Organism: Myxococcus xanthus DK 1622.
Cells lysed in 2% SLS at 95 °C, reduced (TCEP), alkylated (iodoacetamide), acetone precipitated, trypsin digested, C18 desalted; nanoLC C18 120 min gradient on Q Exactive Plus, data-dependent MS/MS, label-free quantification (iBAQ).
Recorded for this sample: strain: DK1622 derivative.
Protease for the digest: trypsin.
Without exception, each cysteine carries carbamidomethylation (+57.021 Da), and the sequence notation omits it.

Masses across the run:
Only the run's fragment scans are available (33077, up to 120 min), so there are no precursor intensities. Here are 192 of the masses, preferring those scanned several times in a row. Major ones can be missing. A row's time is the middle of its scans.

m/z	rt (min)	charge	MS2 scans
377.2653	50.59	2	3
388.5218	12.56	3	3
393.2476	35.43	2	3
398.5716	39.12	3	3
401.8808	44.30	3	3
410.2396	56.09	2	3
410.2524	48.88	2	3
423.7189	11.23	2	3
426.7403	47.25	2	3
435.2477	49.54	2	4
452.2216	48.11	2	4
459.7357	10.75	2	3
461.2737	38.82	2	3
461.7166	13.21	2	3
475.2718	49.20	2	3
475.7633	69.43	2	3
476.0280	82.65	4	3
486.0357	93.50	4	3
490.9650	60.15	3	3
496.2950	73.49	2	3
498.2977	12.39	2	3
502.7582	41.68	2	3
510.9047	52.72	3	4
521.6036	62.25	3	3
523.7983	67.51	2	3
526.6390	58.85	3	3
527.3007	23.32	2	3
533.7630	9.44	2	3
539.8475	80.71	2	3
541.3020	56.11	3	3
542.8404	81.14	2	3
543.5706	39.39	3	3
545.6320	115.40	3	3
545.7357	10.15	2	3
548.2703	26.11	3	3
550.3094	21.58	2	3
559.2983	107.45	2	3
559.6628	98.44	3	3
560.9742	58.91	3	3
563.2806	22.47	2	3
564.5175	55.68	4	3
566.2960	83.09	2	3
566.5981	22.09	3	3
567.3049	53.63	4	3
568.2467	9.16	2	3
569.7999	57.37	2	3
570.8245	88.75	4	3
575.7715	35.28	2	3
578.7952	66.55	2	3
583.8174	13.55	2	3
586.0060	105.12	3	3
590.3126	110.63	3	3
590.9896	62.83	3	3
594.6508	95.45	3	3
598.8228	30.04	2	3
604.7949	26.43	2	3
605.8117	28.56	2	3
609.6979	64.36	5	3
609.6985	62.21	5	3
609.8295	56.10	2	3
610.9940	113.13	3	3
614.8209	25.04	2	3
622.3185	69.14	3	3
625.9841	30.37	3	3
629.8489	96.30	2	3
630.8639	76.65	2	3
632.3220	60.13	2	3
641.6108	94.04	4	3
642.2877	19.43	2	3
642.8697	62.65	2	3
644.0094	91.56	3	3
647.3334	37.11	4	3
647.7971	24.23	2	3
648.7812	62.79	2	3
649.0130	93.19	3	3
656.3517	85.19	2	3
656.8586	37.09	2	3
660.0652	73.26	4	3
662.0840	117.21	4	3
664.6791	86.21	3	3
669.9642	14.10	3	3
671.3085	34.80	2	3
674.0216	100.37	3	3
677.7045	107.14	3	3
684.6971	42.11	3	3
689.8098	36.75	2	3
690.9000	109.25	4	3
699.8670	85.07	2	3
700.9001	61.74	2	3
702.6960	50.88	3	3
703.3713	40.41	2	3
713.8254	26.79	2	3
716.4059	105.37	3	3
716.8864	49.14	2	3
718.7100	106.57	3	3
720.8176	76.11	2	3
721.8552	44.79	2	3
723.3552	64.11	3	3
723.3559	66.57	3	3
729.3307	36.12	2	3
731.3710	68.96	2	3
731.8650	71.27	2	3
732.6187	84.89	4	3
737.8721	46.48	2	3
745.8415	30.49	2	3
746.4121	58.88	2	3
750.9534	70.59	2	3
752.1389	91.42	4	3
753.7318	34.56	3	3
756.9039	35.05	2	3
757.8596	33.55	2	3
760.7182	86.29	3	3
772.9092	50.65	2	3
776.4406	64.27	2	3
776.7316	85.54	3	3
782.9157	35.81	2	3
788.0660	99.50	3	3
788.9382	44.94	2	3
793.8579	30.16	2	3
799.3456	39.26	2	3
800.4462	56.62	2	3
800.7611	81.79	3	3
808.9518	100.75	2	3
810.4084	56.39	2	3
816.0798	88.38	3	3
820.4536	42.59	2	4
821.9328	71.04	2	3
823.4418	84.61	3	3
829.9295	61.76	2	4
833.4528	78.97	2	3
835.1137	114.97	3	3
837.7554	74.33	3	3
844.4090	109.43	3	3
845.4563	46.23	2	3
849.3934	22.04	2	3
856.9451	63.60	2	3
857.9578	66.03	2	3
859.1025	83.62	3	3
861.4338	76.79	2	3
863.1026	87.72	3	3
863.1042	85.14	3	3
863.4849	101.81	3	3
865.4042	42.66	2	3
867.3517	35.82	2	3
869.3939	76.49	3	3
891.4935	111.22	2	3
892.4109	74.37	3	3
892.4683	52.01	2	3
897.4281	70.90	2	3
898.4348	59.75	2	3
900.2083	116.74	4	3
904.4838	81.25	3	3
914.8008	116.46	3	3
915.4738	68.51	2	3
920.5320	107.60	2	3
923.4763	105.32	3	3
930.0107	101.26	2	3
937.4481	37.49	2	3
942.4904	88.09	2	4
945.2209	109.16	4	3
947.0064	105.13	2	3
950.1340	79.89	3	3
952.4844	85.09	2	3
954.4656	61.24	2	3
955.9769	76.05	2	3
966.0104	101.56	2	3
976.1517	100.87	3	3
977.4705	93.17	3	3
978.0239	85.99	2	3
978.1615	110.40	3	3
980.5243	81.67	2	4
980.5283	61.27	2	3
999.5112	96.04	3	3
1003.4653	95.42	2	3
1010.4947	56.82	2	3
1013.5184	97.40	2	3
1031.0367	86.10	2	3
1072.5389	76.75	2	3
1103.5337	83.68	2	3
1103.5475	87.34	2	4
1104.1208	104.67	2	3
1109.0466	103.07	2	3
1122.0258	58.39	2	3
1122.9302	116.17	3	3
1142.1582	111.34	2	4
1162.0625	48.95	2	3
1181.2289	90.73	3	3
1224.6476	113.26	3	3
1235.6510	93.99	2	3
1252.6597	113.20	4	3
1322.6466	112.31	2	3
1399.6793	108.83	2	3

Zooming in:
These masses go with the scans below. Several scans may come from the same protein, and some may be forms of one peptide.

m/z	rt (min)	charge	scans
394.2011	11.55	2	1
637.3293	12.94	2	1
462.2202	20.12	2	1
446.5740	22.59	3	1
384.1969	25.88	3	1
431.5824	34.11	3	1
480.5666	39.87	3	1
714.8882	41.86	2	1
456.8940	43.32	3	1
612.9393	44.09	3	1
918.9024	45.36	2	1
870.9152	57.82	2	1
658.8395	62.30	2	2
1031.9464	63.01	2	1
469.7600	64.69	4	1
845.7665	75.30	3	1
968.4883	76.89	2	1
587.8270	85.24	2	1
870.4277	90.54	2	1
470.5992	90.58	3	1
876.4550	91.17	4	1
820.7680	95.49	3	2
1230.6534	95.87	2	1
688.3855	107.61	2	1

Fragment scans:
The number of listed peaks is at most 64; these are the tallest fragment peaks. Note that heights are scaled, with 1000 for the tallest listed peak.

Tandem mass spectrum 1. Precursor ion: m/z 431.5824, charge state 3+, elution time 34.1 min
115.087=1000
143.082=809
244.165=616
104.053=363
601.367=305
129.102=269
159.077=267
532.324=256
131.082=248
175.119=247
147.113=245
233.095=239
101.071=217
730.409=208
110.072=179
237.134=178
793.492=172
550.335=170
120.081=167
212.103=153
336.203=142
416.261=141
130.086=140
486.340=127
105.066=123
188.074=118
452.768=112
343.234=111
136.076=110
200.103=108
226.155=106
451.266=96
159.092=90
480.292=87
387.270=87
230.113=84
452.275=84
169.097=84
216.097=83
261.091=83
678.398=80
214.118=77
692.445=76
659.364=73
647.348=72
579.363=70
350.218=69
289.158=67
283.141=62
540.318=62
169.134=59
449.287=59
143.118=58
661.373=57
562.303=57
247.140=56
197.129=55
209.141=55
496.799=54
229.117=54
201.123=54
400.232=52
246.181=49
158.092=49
Peptide call: AAASAQTLVHVPK
ID confidence: almost certain, 99%
Protein: Uncharacterized protein (MXAN_1120, Q1DD93)
Fragment annotation:
mz,ion
101.071,imm(Q)
110.072,imm(H)
115.087,a2
129.102,y1-18
130.086,y1-17
143.082,b2
147.113,y1
212.103,int(AAS-18)
214.118,b3
226.155,y2-18
230.113,int(AAS)
244.165,y2
283.141,b4-18
336.203,int(VHV)
343.234,y3
350.218,int(LVH)
449.287,int(LVHV)
451.266,int(TLVH)
452.275,y8-18(2+)
452.768,y8-17(2+)
480.292,y4
496.799,y9(2+)
540.318,y10(2+)
579.363,y5
692.445,y6
793.492,y7

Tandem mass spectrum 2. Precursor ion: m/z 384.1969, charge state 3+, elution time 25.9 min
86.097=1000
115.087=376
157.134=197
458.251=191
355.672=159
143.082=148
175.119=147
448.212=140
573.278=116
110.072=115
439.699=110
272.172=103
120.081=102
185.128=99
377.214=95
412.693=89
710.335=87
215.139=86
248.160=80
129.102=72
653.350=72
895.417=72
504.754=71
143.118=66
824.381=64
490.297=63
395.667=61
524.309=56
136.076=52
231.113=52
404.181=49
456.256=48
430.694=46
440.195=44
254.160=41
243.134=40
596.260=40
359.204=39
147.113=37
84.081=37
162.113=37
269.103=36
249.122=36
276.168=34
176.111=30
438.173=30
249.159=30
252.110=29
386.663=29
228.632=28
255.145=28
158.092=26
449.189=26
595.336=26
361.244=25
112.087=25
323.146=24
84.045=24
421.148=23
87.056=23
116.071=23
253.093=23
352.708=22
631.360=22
Peptide call: AAIANHDWPR
ID confidence: almost certain, 99%
Protein: Oxidoreductase, FAD/FMN-binding (MXAN_3389, Q1D6Y7)
Fragment annotation:
mz,ion
86.097,imm(L/I)
87.056,imm(N)
110.072,imm(H)
112.087,imm(R-17)
115.087,a2
143.082,b2
157.134,int(AI-28)
158.092,y1-17
175.119,y1
185.128,int(AI)
252.110,int(NH)
253.093,int(HD)
254.160,y2-18
255.145,y2-17
272.172,y2
323.146,int(ANH)
355.672,y5(2+)
404.181,y6-17(2+)
412.693,y6(2+)
438.173,int(ANHD)
439.699,y7-17(2+)
448.212,y7(2+)
458.251,y3
504.754,y8(2+)
573.278,y4
710.335,y5
824.381,y6
895.417,y7

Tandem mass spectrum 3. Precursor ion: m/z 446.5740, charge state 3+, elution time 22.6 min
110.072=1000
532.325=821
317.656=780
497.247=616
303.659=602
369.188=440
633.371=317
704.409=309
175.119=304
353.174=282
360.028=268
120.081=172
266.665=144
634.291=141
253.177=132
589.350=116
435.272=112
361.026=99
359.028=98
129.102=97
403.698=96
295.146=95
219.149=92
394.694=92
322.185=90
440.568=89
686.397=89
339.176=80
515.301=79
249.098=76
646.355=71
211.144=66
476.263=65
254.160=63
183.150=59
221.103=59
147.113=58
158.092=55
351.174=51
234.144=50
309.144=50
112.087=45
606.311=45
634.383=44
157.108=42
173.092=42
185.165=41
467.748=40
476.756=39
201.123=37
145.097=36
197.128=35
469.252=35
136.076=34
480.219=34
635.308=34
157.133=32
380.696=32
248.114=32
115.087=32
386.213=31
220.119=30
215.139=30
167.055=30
Peptide call: RPDQHATPLFR
ID confidence: almost certain, 99%
Protein: Oxidoreductase, FAD/FMN-binding (MXAN_3389, Q1D6Y7)
Fragment annotation:
mz,ion
110.072,imm(H)
112.087,imm(R-17)
120.081,imm(F)
145.097,int(AT-28)
157.108,y1-18
158.092,y1-17
173.092,int(AT)
175.119,y1
183.150,int(PL-28)
211.144,int(PL)
254.160,b2
266.665,y4(2+)
309.144,b5-17(2+)
317.656,b5(2+)
322.185,y2
351.174,b3-18
353.174,b6(2+)
369.188,b3
394.694,b7-18(2+)
403.698,b7(2+)
435.272,y3
440.568,parent-18(3+)
469.252,a4
476.263,y8-18(2+)
476.756,y8-17(2+)
480.219,b4-17
497.247,b4
515.301,y4-17
532.325,y4
633.371,y5
686.397,y6-18
704.409,y6

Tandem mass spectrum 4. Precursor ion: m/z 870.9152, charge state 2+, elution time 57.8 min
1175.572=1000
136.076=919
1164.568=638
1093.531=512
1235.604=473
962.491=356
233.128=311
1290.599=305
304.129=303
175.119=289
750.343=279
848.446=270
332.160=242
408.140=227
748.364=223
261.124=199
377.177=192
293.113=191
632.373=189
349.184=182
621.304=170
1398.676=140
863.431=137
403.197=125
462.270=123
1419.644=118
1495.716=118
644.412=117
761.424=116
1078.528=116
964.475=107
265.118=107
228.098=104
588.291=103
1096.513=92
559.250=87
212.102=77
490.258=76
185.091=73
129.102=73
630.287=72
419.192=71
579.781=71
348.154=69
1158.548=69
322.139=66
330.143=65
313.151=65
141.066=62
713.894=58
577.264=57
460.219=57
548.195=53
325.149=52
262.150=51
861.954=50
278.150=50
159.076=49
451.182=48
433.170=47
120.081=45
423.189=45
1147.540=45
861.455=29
Peptide call: GTSPYAAMNSEGLLSSR
ID confidence: almost certain, 99%
Protein: Uncharacterized protein (MXAN_1120, Q1DD93)
Fragment annotation:
mz,ion
136.076,imm(Y)
141.066,b2-18
159.076,b2
175.119,y1
185.091,int(SP)
228.098,b3-18
233.128,int(PY-28)
261.124,int(PY)
262.150,y2
325.149,b4-18
330.143,int(SPY-18)
332.160,y3-17
348.154,int(SPY)
349.184,y3
403.197,int(PYAA)
419.192,int(SPYA)
462.270,y4
559.250,b6-18
577.264,b6
630.287,b7-18
632.373,y6
748.364,y14(2+)
848.446,y8
962.491,y9
1093.531,y10
1147.540,y11-17
1164.568,y11
1235.604,y12
1398.676,y13
1495.716,y14
Likely also present: GTYEDPNTIEMLSDR (2+, m/z 870.89): b3 322.139, y3 377.177, b4 451.182, y5 621.304, y6 750.343, y7 863.431, y8 964.475, y10 1175.572, y11 1290.599, y12 1419.644

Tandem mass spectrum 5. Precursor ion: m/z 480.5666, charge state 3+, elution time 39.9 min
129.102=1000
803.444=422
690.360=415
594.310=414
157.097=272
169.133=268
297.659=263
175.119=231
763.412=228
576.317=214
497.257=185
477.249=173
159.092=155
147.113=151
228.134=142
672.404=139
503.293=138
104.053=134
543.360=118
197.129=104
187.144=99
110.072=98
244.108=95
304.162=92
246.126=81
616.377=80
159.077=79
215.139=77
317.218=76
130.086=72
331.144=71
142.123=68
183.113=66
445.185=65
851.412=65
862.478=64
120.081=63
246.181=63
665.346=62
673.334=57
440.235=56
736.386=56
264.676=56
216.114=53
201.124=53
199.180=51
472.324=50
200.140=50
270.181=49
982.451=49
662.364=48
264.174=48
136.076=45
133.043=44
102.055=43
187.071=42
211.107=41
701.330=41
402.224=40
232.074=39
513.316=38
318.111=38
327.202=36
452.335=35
Peptide call: ITGWMDAAPGGAHR
ID confidence: almost certain, 99%
Protein: Uncharacterized protein (MXAN_1120, Q1DD93)
Fragment annotation:
mz,ion
104.053,imm(M)
110.072,imm(H)
159.092,imm(W)
175.119,y1
187.144,a2
197.129,b2-18
215.139,b2
297.659,y6(2+)
318.111,int(MDA)
440.235,y4
497.257,y5
594.310,y6
665.346,y7
736.386,y8
851.412,y9
982.451,y10
Likely also present: GVLNVCAVK (2+, m/z 480.27): y1 147.113, b2 157.097, y2 246.181, b3 270.181, y3 317.218, y4 477.249, y5 576.317, y6 690.360, y7 803.444

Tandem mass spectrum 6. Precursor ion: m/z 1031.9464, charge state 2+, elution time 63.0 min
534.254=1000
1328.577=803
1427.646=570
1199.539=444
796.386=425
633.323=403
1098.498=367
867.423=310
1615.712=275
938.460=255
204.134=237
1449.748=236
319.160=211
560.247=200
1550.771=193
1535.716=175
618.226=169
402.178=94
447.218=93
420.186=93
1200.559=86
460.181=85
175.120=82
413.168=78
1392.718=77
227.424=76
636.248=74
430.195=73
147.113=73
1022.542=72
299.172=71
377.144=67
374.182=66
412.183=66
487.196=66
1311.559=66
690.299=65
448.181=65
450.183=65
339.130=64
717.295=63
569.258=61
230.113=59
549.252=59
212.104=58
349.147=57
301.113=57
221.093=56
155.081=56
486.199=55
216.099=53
Peptide call: ADGGFGMVETCAAYVSQDGK
ID confidence: almost certain, 99%
Protein: Oxidoreductase, FAD/FMN-binding (MXAN_3389, Q1D6Y7)
Fragment annotation:
mz,ion
147.113,y1
204.134,y2
216.099,a3
301.113,b4
319.160,y3
377.144,int(DGGF)
420.186,a5
430.195,y4-17
447.218,y4
448.181,b5
487.196,b6-18
534.254,y5
618.226,b7-18
633.323,y6
636.248,b7
717.295,b8-18
796.386,y7
867.423,y8
938.460,y9
1098.498,y10
1199.539,y11
1311.559,y12-17
1328.577,y12
1427.646,y13
1615.712,y15

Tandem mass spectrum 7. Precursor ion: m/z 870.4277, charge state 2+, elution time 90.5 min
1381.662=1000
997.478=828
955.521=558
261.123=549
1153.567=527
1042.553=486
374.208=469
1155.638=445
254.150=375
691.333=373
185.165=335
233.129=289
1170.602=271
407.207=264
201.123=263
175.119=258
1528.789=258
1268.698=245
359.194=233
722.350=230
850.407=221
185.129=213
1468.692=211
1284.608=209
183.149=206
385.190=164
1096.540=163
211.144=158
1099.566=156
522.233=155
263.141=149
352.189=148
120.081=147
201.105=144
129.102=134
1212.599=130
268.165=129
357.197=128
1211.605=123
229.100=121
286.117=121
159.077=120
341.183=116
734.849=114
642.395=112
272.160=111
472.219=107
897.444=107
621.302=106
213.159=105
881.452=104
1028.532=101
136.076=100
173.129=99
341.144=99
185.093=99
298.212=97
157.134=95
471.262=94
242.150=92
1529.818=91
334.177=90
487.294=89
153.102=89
Peptide call: ASISPMGVFQTVDTMR
ID confidence: almost certain, 99%
Protein: Uncharacterized protein (MXAN_1120, Q1DD93)
Fragment annotation:
mz,ion
120.081,imm(F)
159.077,b2
173.129,int(SI-28)
175.119,y1
185.093,int(SP)
201.105,int(PM-28)
201.123,int(SI)
229.100,int(PM)
254.150,b3-18
272.160,b3
341.183,b4-18
359.194,b4
385.190,int(PMGV)
407.207,y3
522.233,y4
621.302,y5
691.333,y12(2+)
722.350,y6
734.849,y13(2+)
850.407,y7
997.478,y8
1096.540,y9
1153.567,y10
1284.608,y11
1381.662,y12
1468.692,y13

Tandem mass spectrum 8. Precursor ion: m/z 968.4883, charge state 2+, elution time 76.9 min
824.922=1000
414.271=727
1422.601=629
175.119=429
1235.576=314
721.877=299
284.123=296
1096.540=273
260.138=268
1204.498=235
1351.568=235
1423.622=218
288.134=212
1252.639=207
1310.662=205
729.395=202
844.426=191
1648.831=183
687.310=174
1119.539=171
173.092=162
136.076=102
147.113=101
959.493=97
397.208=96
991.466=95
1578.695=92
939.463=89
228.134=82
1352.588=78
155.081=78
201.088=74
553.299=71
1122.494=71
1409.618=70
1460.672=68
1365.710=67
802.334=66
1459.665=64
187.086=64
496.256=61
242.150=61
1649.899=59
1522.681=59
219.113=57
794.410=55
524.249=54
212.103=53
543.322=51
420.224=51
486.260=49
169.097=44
Peptide call: TWPGELGVHDDAMLPGLK
ID confidence: highly likely, 90%
Protein: Oxidoreductase, FAD/FMN-binding (MXAN_3389, Q1D6Y7)
Fragment annotation:
mz,ion
147.113,y1
260.138,a2
284.123,int(PGE)
288.134,b2
397.208,int(PGEL)
414.271,y4
553.299,int(PGELGV)
824.922,y16(2+)
959.493,y9
1096.540,y10
1252.639,y12
1365.710,y13
1409.618,b13
1522.681,b14
1648.831,y16

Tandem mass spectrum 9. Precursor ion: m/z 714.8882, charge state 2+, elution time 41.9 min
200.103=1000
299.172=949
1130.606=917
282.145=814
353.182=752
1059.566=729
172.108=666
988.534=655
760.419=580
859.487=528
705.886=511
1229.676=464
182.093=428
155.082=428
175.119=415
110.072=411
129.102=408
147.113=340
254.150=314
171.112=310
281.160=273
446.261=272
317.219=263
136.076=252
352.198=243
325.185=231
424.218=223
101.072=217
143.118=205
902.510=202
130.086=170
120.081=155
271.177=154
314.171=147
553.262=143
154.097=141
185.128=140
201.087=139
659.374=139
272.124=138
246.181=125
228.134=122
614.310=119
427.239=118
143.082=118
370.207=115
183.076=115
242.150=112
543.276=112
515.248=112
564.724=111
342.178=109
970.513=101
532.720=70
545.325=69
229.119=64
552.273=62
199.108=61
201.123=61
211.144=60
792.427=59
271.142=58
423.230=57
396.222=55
Peptide call: QAVAAEVTNVEAVK
ID confidence: almost certain, 99%
Protein: Uncharacterized protein (MXAN_1120, Q1DD93)
Fragment annotation:
mz,ion
101.072,a1
129.102,y1-18
130.086,y1-17
143.082,int(AA)
143.118,int(AV-28)
147.113,y1
171.112,int(AV)
172.108,a2
182.093,b2-18
183.076,b2-17
200.103,b2
201.087,int(AE)
201.123,int(VT)
229.119,int(EV)
242.150,int(AVA)
246.181,y2
271.177,a3
272.124,int(AAE)
281.160,b3-18
282.145,b3-17
299.172,b3
317.219,y3
352.198,b4-18
353.182,b4-17
370.207,b4
423.230,b5-18
424.218,b5-17
446.261,y4
545.325,y5
552.273,b6-18
553.262,b6-17
659.374,y6
705.886,parent-18(2+)
760.419,y7
859.487,y8
970.513,y9-18
988.534,y9
1059.566,y10
1130.606,y11
1229.676,y12

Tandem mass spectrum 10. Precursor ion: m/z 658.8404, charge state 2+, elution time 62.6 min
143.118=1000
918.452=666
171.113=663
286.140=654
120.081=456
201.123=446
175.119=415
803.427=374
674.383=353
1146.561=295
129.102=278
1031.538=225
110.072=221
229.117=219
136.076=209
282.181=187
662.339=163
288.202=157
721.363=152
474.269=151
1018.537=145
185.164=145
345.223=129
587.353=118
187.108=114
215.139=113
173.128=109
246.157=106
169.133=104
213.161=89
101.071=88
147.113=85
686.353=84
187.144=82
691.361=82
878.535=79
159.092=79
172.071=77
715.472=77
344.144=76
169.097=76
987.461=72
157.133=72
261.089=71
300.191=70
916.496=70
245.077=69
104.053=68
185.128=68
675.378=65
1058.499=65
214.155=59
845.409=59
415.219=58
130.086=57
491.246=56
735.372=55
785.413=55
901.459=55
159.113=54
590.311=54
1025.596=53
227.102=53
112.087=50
Peptide call: GLDLDESLEVAR
ID confidence: almost certain, 99%
Protein: Oxidoreductase, FAD/FMN-binding (MXAN_3389, Q1D6Y7)
Fragment annotation:
mz,ion
112.087,imm(R-17)
143.118,a2
171.113,b2
173.128,int(SL-28)
175.119,y1
201.123,int(SL)
229.117,int(LD)
245.077,int(DE)
246.157,y2
286.140,b3
344.144,int(DLD)
345.223,y3
474.269,y4
587.353,y5
674.383,y6
785.413,y7-18
803.427,y7
918.452,y8
1031.538,y9
1146.561,y10

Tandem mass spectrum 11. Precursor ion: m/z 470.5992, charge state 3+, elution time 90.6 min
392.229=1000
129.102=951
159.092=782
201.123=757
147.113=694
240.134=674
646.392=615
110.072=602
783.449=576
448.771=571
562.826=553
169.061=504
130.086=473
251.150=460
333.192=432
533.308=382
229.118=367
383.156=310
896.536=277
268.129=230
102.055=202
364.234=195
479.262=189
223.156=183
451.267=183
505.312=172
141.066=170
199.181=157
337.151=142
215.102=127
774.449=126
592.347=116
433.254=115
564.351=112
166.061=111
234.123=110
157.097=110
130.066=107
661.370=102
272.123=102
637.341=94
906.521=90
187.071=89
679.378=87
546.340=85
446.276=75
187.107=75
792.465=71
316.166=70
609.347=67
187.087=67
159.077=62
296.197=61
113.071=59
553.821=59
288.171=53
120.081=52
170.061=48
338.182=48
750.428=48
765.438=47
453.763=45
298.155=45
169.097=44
Peptide call: EGVDILHLSLWK
ID confidence: almost certain, 99%
Protein: Oxidoreductase, FAD/FMN-binding (MXAN_3389, Q1D6Y7)
Fragment annotation:
mz,ion
102.055,a1
110.072,imm(H)
129.102,y1-18
130.086,y1-17
147.113,y1
157.097,int(GV)
159.077,a2
159.092,imm(W)
169.061,b2-18
187.071,b2
187.107,int(VD-28)
201.123,int(LS)
215.102,int(VD)
223.156,int(LH-28)
229.118,int(DI)
251.150,int(LH)
268.129,b3-18
272.123,int(GVD)
316.166,y2-17
333.192,y2
338.182,int(HLS)
364.234,int(ILH)
383.156,b4-18
392.229,y6(2+)
446.276,y3
448.771,y7(2+)
451.267,int(LHLS)
479.262,int(DILH)
505.312,y8(2+)
533.308,y4
553.821,y9-18(2+)
562.826,y9(2+)
646.392,y5
765.438,y6-18
783.449,y6
896.536,y7

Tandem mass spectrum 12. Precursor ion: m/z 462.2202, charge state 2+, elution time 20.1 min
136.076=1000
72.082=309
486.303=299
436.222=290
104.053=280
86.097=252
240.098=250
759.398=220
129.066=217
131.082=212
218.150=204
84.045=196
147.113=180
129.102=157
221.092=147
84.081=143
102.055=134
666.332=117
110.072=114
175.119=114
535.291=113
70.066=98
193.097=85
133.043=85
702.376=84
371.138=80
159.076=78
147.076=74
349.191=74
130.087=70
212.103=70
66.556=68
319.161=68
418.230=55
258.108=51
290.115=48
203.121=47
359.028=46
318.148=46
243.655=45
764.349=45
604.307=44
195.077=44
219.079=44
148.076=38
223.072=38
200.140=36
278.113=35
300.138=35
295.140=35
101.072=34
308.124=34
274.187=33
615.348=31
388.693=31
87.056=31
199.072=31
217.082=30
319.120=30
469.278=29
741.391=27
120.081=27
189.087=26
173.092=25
Peptide call: EQMVSMAK
ID confidence: almost certain, 99%
Protein: Uncharacterized protein (MXAN_1120, Q1DD93)
Fragment annotation:
mz,ion
72.082,imm(V)
84.045,imm(E-18)
84.081,imm(K-17)
101.072,imm(Q)
102.055,a1
104.053,imm(M)
129.102,y1-18
130.087,y1-17
147.113,y1
200.140,y2-18
218.150,y2
240.098,b2-18
258.108,b2
290.115,int(SMA)
300.138,int(MVS-18)
318.148,int(MVS)
349.191,y3
371.138,b3-18
388.693,y7-18(2+)
436.222,y4
535.291,y5
666.332,y6
Likely also present: YGSEPTLR (2+, m/z 461.73): y1 175.119, b2 221.092, b3 308.124, y4 486.303, y5 615.348, y6 702.376, y7 759.398

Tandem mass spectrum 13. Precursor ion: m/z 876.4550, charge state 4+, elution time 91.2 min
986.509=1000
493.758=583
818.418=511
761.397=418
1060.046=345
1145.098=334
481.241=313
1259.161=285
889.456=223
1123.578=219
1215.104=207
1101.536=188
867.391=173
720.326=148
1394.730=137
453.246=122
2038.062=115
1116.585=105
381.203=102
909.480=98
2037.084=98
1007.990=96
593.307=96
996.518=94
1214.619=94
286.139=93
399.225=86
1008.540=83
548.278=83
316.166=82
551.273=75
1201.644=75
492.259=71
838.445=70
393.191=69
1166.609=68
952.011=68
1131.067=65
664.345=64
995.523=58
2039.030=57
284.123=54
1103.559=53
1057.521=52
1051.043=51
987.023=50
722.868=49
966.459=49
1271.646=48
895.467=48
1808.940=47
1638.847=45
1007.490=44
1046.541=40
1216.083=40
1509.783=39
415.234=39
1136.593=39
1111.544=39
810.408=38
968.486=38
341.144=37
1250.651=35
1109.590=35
Peptide call: TELHPFLAVDPTRPQSLSELGLDPAGPATVSMR
ID confidence: almost certain, 99%
Protein: Uncharacterized protein (MXAN_1120, Q1DD93)
Fragment annotation:
mz,ion
284.123,int(DPA)
286.139,int(AVD)
341.144,int(DPAG)
381.203,y7(2+)
393.191,y3
399.225,int(LAVD)
453.246,a4
481.241,b4
492.259,y4
493.758,y10(2+)
551.273,y11(2+)
593.307,y5
664.345,y6
761.397,y7
818.418,y8
838.445,b7
889.456,y9
895.467,b16(2+)
909.480,b8
952.011,b17(2+)
986.509,y10
995.523,b18(2+)
1051.043,b19-18(2+)
1060.046,b19(2+)
1101.536,y11
1116.585,b20(2+)
1123.578,b10
1136.593,b21-17(2+)
1145.098,b21(2+)
1201.644,b22(2+)
1214.619,y12
1250.651,b23-17(2+)
1259.161,b23(2+)
1271.646,y13

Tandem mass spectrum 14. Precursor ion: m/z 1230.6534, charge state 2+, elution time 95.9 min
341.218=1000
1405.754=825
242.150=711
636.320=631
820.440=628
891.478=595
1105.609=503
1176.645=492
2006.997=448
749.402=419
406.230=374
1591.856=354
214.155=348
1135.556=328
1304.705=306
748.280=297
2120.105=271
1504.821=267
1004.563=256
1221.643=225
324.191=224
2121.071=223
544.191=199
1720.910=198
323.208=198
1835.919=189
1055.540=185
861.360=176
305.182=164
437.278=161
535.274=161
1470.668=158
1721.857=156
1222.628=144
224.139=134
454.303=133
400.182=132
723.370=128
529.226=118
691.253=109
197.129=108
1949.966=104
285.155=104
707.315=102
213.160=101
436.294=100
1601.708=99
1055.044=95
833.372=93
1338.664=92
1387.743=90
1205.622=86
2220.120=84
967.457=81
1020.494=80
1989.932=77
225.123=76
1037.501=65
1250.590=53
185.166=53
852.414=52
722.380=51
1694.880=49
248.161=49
Peptide call: QLVLGNDESVTQATLAALTETGTK
ID confidence: highly likely, 90%
Protein: Uncharacterized protein (MXAN_1120, Q1DD93)
Fragment annotation:
mz,ion
185.166,int(LV-28)
213.160,int(LV)
214.155,a2
224.139,b2-18
225.123,b2-17
242.150,b2
248.161,y2
285.155,int(LGN)
305.182,y3
323.208,b3-18
324.191,b3-17
341.218,b3
400.182,int(LGND)
406.230,y4
436.294,b4-18
437.278,b4-17
454.303,b4
535.274,y5
636.320,y6
722.380,b7-18
723.370,b7-17
749.402,y7
820.440,y8
852.414,b8-17
891.478,y9
1004.563,y10
1055.540,b10
1105.609,y11
1176.645,y12
1221.643,parent-18(2+)
1304.705,y13
1338.664,b13-17
1387.743,y14-18
1405.754,y14
1504.821,y15
1591.856,y16
1720.910,y17
1835.919,y18
1949.966,y19
2006.997,y20

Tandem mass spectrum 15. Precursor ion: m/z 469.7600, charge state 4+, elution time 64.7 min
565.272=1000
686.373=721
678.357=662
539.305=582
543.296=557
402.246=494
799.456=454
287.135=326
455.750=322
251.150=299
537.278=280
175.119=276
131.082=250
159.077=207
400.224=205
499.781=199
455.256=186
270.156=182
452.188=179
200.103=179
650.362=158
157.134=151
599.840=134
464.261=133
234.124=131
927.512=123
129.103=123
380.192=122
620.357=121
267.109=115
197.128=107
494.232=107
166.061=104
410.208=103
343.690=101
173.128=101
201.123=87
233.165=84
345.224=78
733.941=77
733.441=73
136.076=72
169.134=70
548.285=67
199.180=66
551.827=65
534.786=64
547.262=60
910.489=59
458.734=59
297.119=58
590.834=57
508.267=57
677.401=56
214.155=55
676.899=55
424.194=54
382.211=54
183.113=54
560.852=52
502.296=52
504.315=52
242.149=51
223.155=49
Peptide call: IHEGGALLSAQLFHGGLR
ID confidence: almost certain, 99%
Protein: Oxidoreductase, FAD/FMN-binding (MXAN_3389, Q1D6Y7)
Fragment annotation:
mz,ion
131.082,int(SA-28)
159.077,int(SA)
173.128,int(LS-28)
175.119,y1
183.113,int(LS-18)
200.103,int(AQ)
201.123,int(LS)
214.155,int(QL-28)
223.155,a2
242.149,int(QL)
251.150,b2
267.109,int(HE)
270.156,y5(2+)
287.135,int(SAQ)
343.690,y6(2+)
345.224,y3
380.192,b3
402.246,y4
455.750,y8-17(2+)
464.261,y8(2+)
494.232,b5
499.781,y9(2+)
534.786,y10-17(2+)
537.278,a6
539.305,y5
543.296,y10(2+)
547.262,b6-18
565.272,b6
590.834,y11-18(2+)
599.840,y11(2+)
650.362,a7
678.357,b7
686.373,y6
799.456,y7
910.489,y8-17
927.512,y8

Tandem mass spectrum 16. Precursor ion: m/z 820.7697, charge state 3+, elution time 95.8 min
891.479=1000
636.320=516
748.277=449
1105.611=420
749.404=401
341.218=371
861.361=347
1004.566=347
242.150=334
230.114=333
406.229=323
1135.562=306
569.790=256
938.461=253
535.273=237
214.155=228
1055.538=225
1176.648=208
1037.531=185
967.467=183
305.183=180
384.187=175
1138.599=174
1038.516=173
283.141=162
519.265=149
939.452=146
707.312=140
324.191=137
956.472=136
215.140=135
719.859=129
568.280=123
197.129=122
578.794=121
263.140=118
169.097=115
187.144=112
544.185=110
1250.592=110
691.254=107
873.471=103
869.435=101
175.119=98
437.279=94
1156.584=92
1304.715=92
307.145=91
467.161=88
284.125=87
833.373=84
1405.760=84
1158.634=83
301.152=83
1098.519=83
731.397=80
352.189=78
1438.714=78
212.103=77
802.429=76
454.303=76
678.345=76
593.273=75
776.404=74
Same neutral mass as scan 14, at another charge and at about the same time. Recurring here: that scan's y6, y7, y9, y10, y11, y12, y13 and y14.
Peptide call: QLVLGNDESVTQATLAALTETGTK
ID confidence: almost certain, 99%
Protein: Uncharacterized protein (MXAN_1120, Q1DD93)
Fragment annotation:
mz,ion
187.144,int(TL-28)
197.129,int(TL-18)
212.103,int(TQ-18)
214.155,a2
215.140,int(TL)
230.114,int(TQ)
242.150,b2
283.141,int(TQA-18)
301.152,int(TQA)
305.183,y3
324.191,b3-17
341.218,b3
406.229,y4
437.279,b4-17
454.303,b4
535.273,y5
636.320,y6
731.397,y7-18
749.404,y7
802.429,y8-18
869.435,b8
873.471,y9-18
891.479,y9
938.461,b9-18
956.472,b9
1004.566,y10
1037.531,b10-18
1038.516,b10-17
1055.538,b10
1105.611,y11
1156.584,b11
1158.634,y12-18
1176.648,y12
1304.715,y13
1405.760,y14
1438.714,b14-18

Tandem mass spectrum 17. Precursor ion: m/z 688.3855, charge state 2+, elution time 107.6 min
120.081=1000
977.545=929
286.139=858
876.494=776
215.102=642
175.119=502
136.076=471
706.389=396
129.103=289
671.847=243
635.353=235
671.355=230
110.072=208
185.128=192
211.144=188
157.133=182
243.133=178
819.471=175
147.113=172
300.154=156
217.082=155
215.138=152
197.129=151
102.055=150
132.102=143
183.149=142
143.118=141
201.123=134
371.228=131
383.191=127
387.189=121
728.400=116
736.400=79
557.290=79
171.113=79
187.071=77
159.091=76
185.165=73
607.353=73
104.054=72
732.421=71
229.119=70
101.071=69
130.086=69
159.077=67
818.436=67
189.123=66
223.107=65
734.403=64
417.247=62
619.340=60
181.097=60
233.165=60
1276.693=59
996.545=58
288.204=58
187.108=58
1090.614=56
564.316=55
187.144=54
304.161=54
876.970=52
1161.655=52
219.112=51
Peptide call: VDALTGLAAFLER
ID confidence: almost certain, 99%
Protein: Uncharacterized protein (MXAN_1120, Q1DD93)
Fragment annotation:
mz,ion
102.055,imm(E)
120.081,imm(F)
143.118,int(GL-28)
157.133,int(AL-28)
159.077,int(TG)
171.113,int(GL)
175.119,y1
185.128,int(AL)
187.071,int(DA)
187.108,a2
187.144,int(LT-28)
197.129,int(LT-18)
215.102,b2
215.138,int(LT)
219.112,int(AF)
243.133,int(LE)
286.139,b3
300.154,int(DAL)
304.161,y2
417.247,y3
557.290,b6
564.316,y4
635.353,y5
706.389,y6
819.471,y7
876.494,y8
977.545,y9
1090.614,y10
1161.655,y11
1276.693,y12

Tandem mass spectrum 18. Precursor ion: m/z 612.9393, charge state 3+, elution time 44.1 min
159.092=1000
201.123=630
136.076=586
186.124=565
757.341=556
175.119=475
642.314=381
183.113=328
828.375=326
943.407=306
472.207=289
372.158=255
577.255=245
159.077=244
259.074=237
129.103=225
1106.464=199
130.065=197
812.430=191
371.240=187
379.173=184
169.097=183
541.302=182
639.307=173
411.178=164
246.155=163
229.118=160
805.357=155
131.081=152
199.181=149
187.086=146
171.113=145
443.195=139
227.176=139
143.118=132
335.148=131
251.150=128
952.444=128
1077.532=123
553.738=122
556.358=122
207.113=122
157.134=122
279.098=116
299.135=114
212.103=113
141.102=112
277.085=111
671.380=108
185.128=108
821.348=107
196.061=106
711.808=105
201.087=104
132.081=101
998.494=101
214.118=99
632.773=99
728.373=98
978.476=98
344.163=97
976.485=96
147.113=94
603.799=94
Peptide call: EVWSASAYDADGLHCR
ID confidence: almost certain, 99%
Protein: Oxidoreductase, FAD/FMN-binding (MXAN_3389, Q1D6Y7)
Fragment annotation:
mz,ion
131.081,int(SA-28)
136.076,imm(Y)
143.118,int(GL-28)
159.077,int(SA)
159.092,imm(W)
171.113,int(GL)
175.119,y1
201.123,a2
229.118,b2
251.150,int(LH)
279.098,int(YD)
335.148,y2
379.173,y6(2+)
411.178,int(LHC)
472.207,y3
553.738,y9(2+)
632.773,y11(2+)
642.314,y5
711.808,y13(2+)
757.341,y6
828.375,y7
943.407,y8
1106.464,y9

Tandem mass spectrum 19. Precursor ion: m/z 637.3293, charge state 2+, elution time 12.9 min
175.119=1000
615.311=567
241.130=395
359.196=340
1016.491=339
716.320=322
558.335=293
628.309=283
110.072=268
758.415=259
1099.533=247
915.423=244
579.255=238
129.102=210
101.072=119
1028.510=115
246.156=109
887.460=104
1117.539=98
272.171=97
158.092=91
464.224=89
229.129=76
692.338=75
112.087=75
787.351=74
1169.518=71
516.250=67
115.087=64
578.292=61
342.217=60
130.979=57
Peptide call: TREEAEAQLAR
ID confidence: almost certain, 99%
Protein: Oxidoreductase, FAD/FMN-binding (MXAN_3389, Q1D6Y7)
Fragment annotation:
mz,ion
101.072,imm(Q)
112.087,imm(R-17)
158.092,y1-17
175.119,y1
229.129,y2-17
241.130,b2-17
246.156,y2
342.217,y3-17
516.250,b4
558.335,y5
578.292,y10-17(2+)
716.320,b6
758.415,y7
787.351,b7
887.460,y8
915.423,b8
1016.491,y9
1028.510,b9
1099.533,b10

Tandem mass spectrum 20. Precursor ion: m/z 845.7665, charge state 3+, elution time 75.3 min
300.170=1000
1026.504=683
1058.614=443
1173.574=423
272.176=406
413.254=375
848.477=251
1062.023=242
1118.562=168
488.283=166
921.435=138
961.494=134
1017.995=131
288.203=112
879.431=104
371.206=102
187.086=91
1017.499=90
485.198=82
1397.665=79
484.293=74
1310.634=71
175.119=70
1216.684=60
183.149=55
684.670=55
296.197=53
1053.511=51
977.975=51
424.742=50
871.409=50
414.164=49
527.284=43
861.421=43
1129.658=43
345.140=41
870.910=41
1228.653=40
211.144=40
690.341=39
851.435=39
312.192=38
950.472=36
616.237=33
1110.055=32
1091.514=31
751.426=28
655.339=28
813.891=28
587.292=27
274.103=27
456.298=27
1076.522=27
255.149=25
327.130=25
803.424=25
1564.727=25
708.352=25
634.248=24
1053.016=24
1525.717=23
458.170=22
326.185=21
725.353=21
Peptide call: IWLAPLTNTQSHPDGTLSDAELR
ID confidence: almost certain, 99%
Protein: Oxidoreductase, FAD/FMN-binding (MXAN_3389, Q1D6Y7)
Fragment annotation:
mz,ion
175.119,y1
183.149,int(PL-28)
211.144,int(PL)
272.176,a2
274.103,int(DGT)
288.203,y2
300.170,b2
312.192,int(PLT)
371.206,int(WLA)
413.254,b3
456.298,a4
484.293,b4
488.283,y4
527.284,int(PLTNT)
587.292,y11(2+)
655.339,int(PLTNTQ)
690.341,y6
708.352,y20(3+)
803.424,y7
813.891,y15(2+)
870.910,y16(2+)
871.409,y16(2+) M+1
921.435,y17(2+)
961.494,y9
977.975,y18(2+)
1017.499,y19-18(2+)
1017.995,y19-17(2+)
1026.504,y19(2+)
1053.016,y20-18(2+)
1053.511,y20-17(2+)
1062.023,y20(2+)
1076.522,y10
1110.055,y21-17(2+)
1118.562,y21(2+)
1173.574,y11
1310.634,y12
1397.665,y13
1525.717,y14

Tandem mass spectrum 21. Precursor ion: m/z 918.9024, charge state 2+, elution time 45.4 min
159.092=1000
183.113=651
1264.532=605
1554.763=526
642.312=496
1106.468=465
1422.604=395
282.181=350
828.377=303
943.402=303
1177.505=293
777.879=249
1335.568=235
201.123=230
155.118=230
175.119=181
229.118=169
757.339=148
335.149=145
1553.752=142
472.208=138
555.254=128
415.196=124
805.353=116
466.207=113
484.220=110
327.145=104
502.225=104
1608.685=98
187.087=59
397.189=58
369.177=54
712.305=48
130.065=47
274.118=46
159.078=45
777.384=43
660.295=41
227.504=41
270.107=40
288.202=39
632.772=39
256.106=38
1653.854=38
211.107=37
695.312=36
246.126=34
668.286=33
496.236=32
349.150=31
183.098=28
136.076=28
The same neutral mass as scan 18, at another charge. Shared peaks include scan 18's y2, y3, y5, y6, y7, y8, y9 and y11(2+).
Peptide call: EVWSASAYDADGLHCR
ID confidence: almost certain, 99%
Protein: Oxidoreductase, FAD/FMN-binding (MXAN_3389, Q1D6Y7)
Fragment annotation:
mz,ion
136.076,imm(Y)
159.092,imm(W)
175.119,y1
201.123,a2
211.107,b2-18
229.118,b2
256.106,int(WS-18)
274.118,int(WS)
335.149,y2
397.189,b3-18
415.196,b3
472.208,y3
484.220,b4-18
502.225,b4
555.254,b5-18
632.772,y11(2+)
642.312,y5
660.295,b6
668.286,y12(2+)
757.339,y6
828.377,y7
943.402,y8
1106.468,y9
1177.505,y10
1264.532,y11
1335.568,y12
1422.604,y13
1608.685,y14

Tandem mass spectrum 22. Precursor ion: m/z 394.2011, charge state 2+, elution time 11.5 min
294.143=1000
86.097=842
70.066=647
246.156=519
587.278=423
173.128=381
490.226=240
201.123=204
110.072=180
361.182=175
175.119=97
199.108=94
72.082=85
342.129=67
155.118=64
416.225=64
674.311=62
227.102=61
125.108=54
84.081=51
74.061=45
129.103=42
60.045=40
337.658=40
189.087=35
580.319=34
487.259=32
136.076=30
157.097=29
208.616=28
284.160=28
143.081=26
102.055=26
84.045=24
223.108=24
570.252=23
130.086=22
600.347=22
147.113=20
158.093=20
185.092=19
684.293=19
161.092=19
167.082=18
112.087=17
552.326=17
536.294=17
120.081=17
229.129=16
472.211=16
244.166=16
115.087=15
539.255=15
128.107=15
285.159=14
Peptide call: LSPEDAR
ID confidence: almost certain, 99%
Protein: Oxidoreductase, FAD/FMN-binding (MXAN_3389, Q1D6Y7)
Fragment annotation:
mz,ion
60.045,imm(S)
70.066,imm(P)
84.045,imm(E-18)
86.097,imm(L/I)
102.055,imm(E)
112.087,imm(R-17)
157.097,int(SP-28)
158.093,y1-17
167.082,int(SP-18)
173.128,a2
175.119,y1
185.092,int(SP)
199.108,int(PE-28)
201.123,b2
227.102,int(PE)
229.129,y2-17
246.156,y2
294.143,y5(2+)
337.658,y6(2+)
342.129,int(PED)
361.182,y3
472.211,y4-18
490.226,y4
570.252,y5-17
587.278,y5
674.311,y6

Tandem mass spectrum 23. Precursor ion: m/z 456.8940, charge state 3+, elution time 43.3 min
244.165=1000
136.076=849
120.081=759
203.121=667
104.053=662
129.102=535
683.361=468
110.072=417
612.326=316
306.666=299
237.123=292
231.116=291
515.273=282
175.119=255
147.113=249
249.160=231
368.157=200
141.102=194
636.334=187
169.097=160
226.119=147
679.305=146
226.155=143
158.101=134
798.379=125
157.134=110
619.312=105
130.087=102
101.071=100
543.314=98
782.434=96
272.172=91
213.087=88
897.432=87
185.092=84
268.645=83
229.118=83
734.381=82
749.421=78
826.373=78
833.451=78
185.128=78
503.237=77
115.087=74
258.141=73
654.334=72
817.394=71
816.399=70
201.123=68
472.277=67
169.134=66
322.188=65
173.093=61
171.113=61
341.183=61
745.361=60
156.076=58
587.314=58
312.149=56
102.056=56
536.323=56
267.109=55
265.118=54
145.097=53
Peptide call: TEHPVDFALDPK
ID confidence: highly likely, 90%
Protein: Uncharacterized protein (MXAN_1120, Q1DD93)
Fragment annotation:
mz,ion
102.056,imm(E)
110.072,imm(H)
120.081,imm(F)
129.102,y1-18
130.087,y1-17
147.113,y1
213.087,b2-18
226.155,y2-18
244.165,y2
341.183,y3-18
368.157,b3
472.277,y4
543.314,y5
679.305,b6
798.379,a7
826.373,b7

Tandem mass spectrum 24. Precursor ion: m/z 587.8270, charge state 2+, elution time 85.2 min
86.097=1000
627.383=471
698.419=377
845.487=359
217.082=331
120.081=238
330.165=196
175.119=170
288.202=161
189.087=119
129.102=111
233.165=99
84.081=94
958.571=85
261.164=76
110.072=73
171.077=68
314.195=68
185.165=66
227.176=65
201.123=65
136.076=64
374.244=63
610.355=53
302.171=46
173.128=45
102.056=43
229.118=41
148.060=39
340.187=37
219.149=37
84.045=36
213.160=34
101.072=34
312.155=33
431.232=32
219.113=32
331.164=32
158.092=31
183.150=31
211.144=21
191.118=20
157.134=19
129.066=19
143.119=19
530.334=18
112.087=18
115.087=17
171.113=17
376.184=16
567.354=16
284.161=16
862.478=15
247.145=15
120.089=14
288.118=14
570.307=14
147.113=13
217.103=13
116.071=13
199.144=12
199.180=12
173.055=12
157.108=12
Peptide call: TDLFAPLELR
ID confidence: almost certain, 99%
Protein: Oxidoreductase, FAD/FMN-binding (MXAN_3389, Q1D6Y7)
Fragment annotation:
mz,ion
84.045,imm(E-18)
86.097,imm(L/I)
102.056,imm(E)
112.087,imm(R-17)
120.081,imm(F)
157.108,y1-18
158.092,y1-17
175.119,y1
183.150,int(PL-28)
189.087,a2
191.118,int(FA-28)
201.123,int(DL-28)
211.144,int(PL)
217.082,b2
219.113,int(FA)
229.118,int(DL)
288.202,y2
302.171,a3
312.155,b3-18
314.195,y5(2+)
330.165,b3
340.187,int(PLE)
376.184,int(DLF)
530.334,y4
610.355,y5-17
627.383,y5
698.419,y6
845.487,y7
958.571,y8

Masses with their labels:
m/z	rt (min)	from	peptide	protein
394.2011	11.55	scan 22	LSPEDAR	Oxidoreductase, FAD/FMN-binding (Q1D6Y7)
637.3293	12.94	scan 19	TREEAEAQLAR	Oxidoreductase, FAD/FMN-binding (Q1D6Y7)
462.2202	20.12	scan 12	EQMVSMAK	Uncharacterized protein (Q1DD93)
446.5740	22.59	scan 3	RPDQHATPLFR	Oxidoreductase, FAD/FMN-binding (Q1D6Y7)
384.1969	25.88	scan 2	AAIANHDWPR	Oxidoreductase, FAD/FMN-binding (Q1D6Y7)
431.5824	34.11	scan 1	AAASAQTLVHVPK	Uncharacterized protein (Q1DD93)
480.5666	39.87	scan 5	ITGWMDAAPGGAHR	Uncharacterized protein (Q1DD93)
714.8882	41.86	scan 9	QAVAAEVTNVEAVK	Uncharacterized protein (Q1DD93)
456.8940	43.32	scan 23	TEHPVDFALDPK	Uncharacterized protein (Q1DD93)
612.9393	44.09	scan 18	EVWSASAYDADGLHCR	Oxidoreductase, FAD/FMN-binding (Q1D6Y7)
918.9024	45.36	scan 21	EVWSASAYDADGLHCR	Oxidoreductase, FAD/FMN-binding (Q1D6Y7)
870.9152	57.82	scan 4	GTSPYAAMNSEGLLSSR	Uncharacterized protein (Q1DD93)
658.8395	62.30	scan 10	GLDLDESLEVAR	Oxidoreductase, FAD/FMN-binding (Q1D6Y7)
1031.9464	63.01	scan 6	ADGGFGMVETCAAYVSQDGK	Oxidoreductase, FAD/FMN-binding (Q1D6Y7)
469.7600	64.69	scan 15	IHEGGALLSAQLFHGGLR	Oxidoreductase, FAD/FMN-binding (Q1D6Y7)
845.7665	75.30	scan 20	IWLAPLTNTQSHPDGTLSDAELR	Oxidoreductase, FAD/FMN-binding (Q1D6Y7)
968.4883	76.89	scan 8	TWPGELGVHDDAMLPGLK	Oxidoreductase, FAD/FMN-binding (Q1D6Y7)
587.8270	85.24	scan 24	TDLFAPLELR	Oxidoreductase, FAD/FMN-binding (Q1D6Y7)
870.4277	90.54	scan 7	ASISPMGVFQTVDTMR	Uncharacterized protein (Q1DD93)
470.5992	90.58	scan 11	EGVDILHLSLWK	Oxidoreductase, FAD/FMN-binding (Q1D6Y7)
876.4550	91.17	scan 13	TELHPFLAVDPTRPQSLSELGLDPAGPATVSMR	Uncharacterized protein (Q1DD93)
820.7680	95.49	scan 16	QLVLGNDESVTQATLAALTETGTK	Uncharacterized protein (Q1DD93)
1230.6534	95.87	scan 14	QLVLGNDESVTQATLAALTETGTK	Uncharacterized protein (Q1DD93)
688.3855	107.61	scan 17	VDALTGLAAFLER	Uncharacterized protein (Q1DD93)

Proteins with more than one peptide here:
- Scans 1, 4, 5, 7, 9, 12, 13, 14, 16, 17 and 23: 10 peptides of Uncharacterized protein (MXAN_1120, Q1DD93). These scans cover residues 49-74, 89-121, 257-289, 302-309, 344-357, 393-428 and 468-481 of its 491 residues.
- Scans 2, 3, 6, 8, 10, 11, 15, 18, 19, 20, 21, 22 and 24: 12 peptides of Oxidoreductase, FAD/FMN-binding (MXAN_3389, Q1D6Y7). These scans cover residues 2-11, 20-42, 48-85, 91-108, 117-132, 217-223, 227-238, 243-254, 262-272, 289-299 and 309-318 of its 361 residues.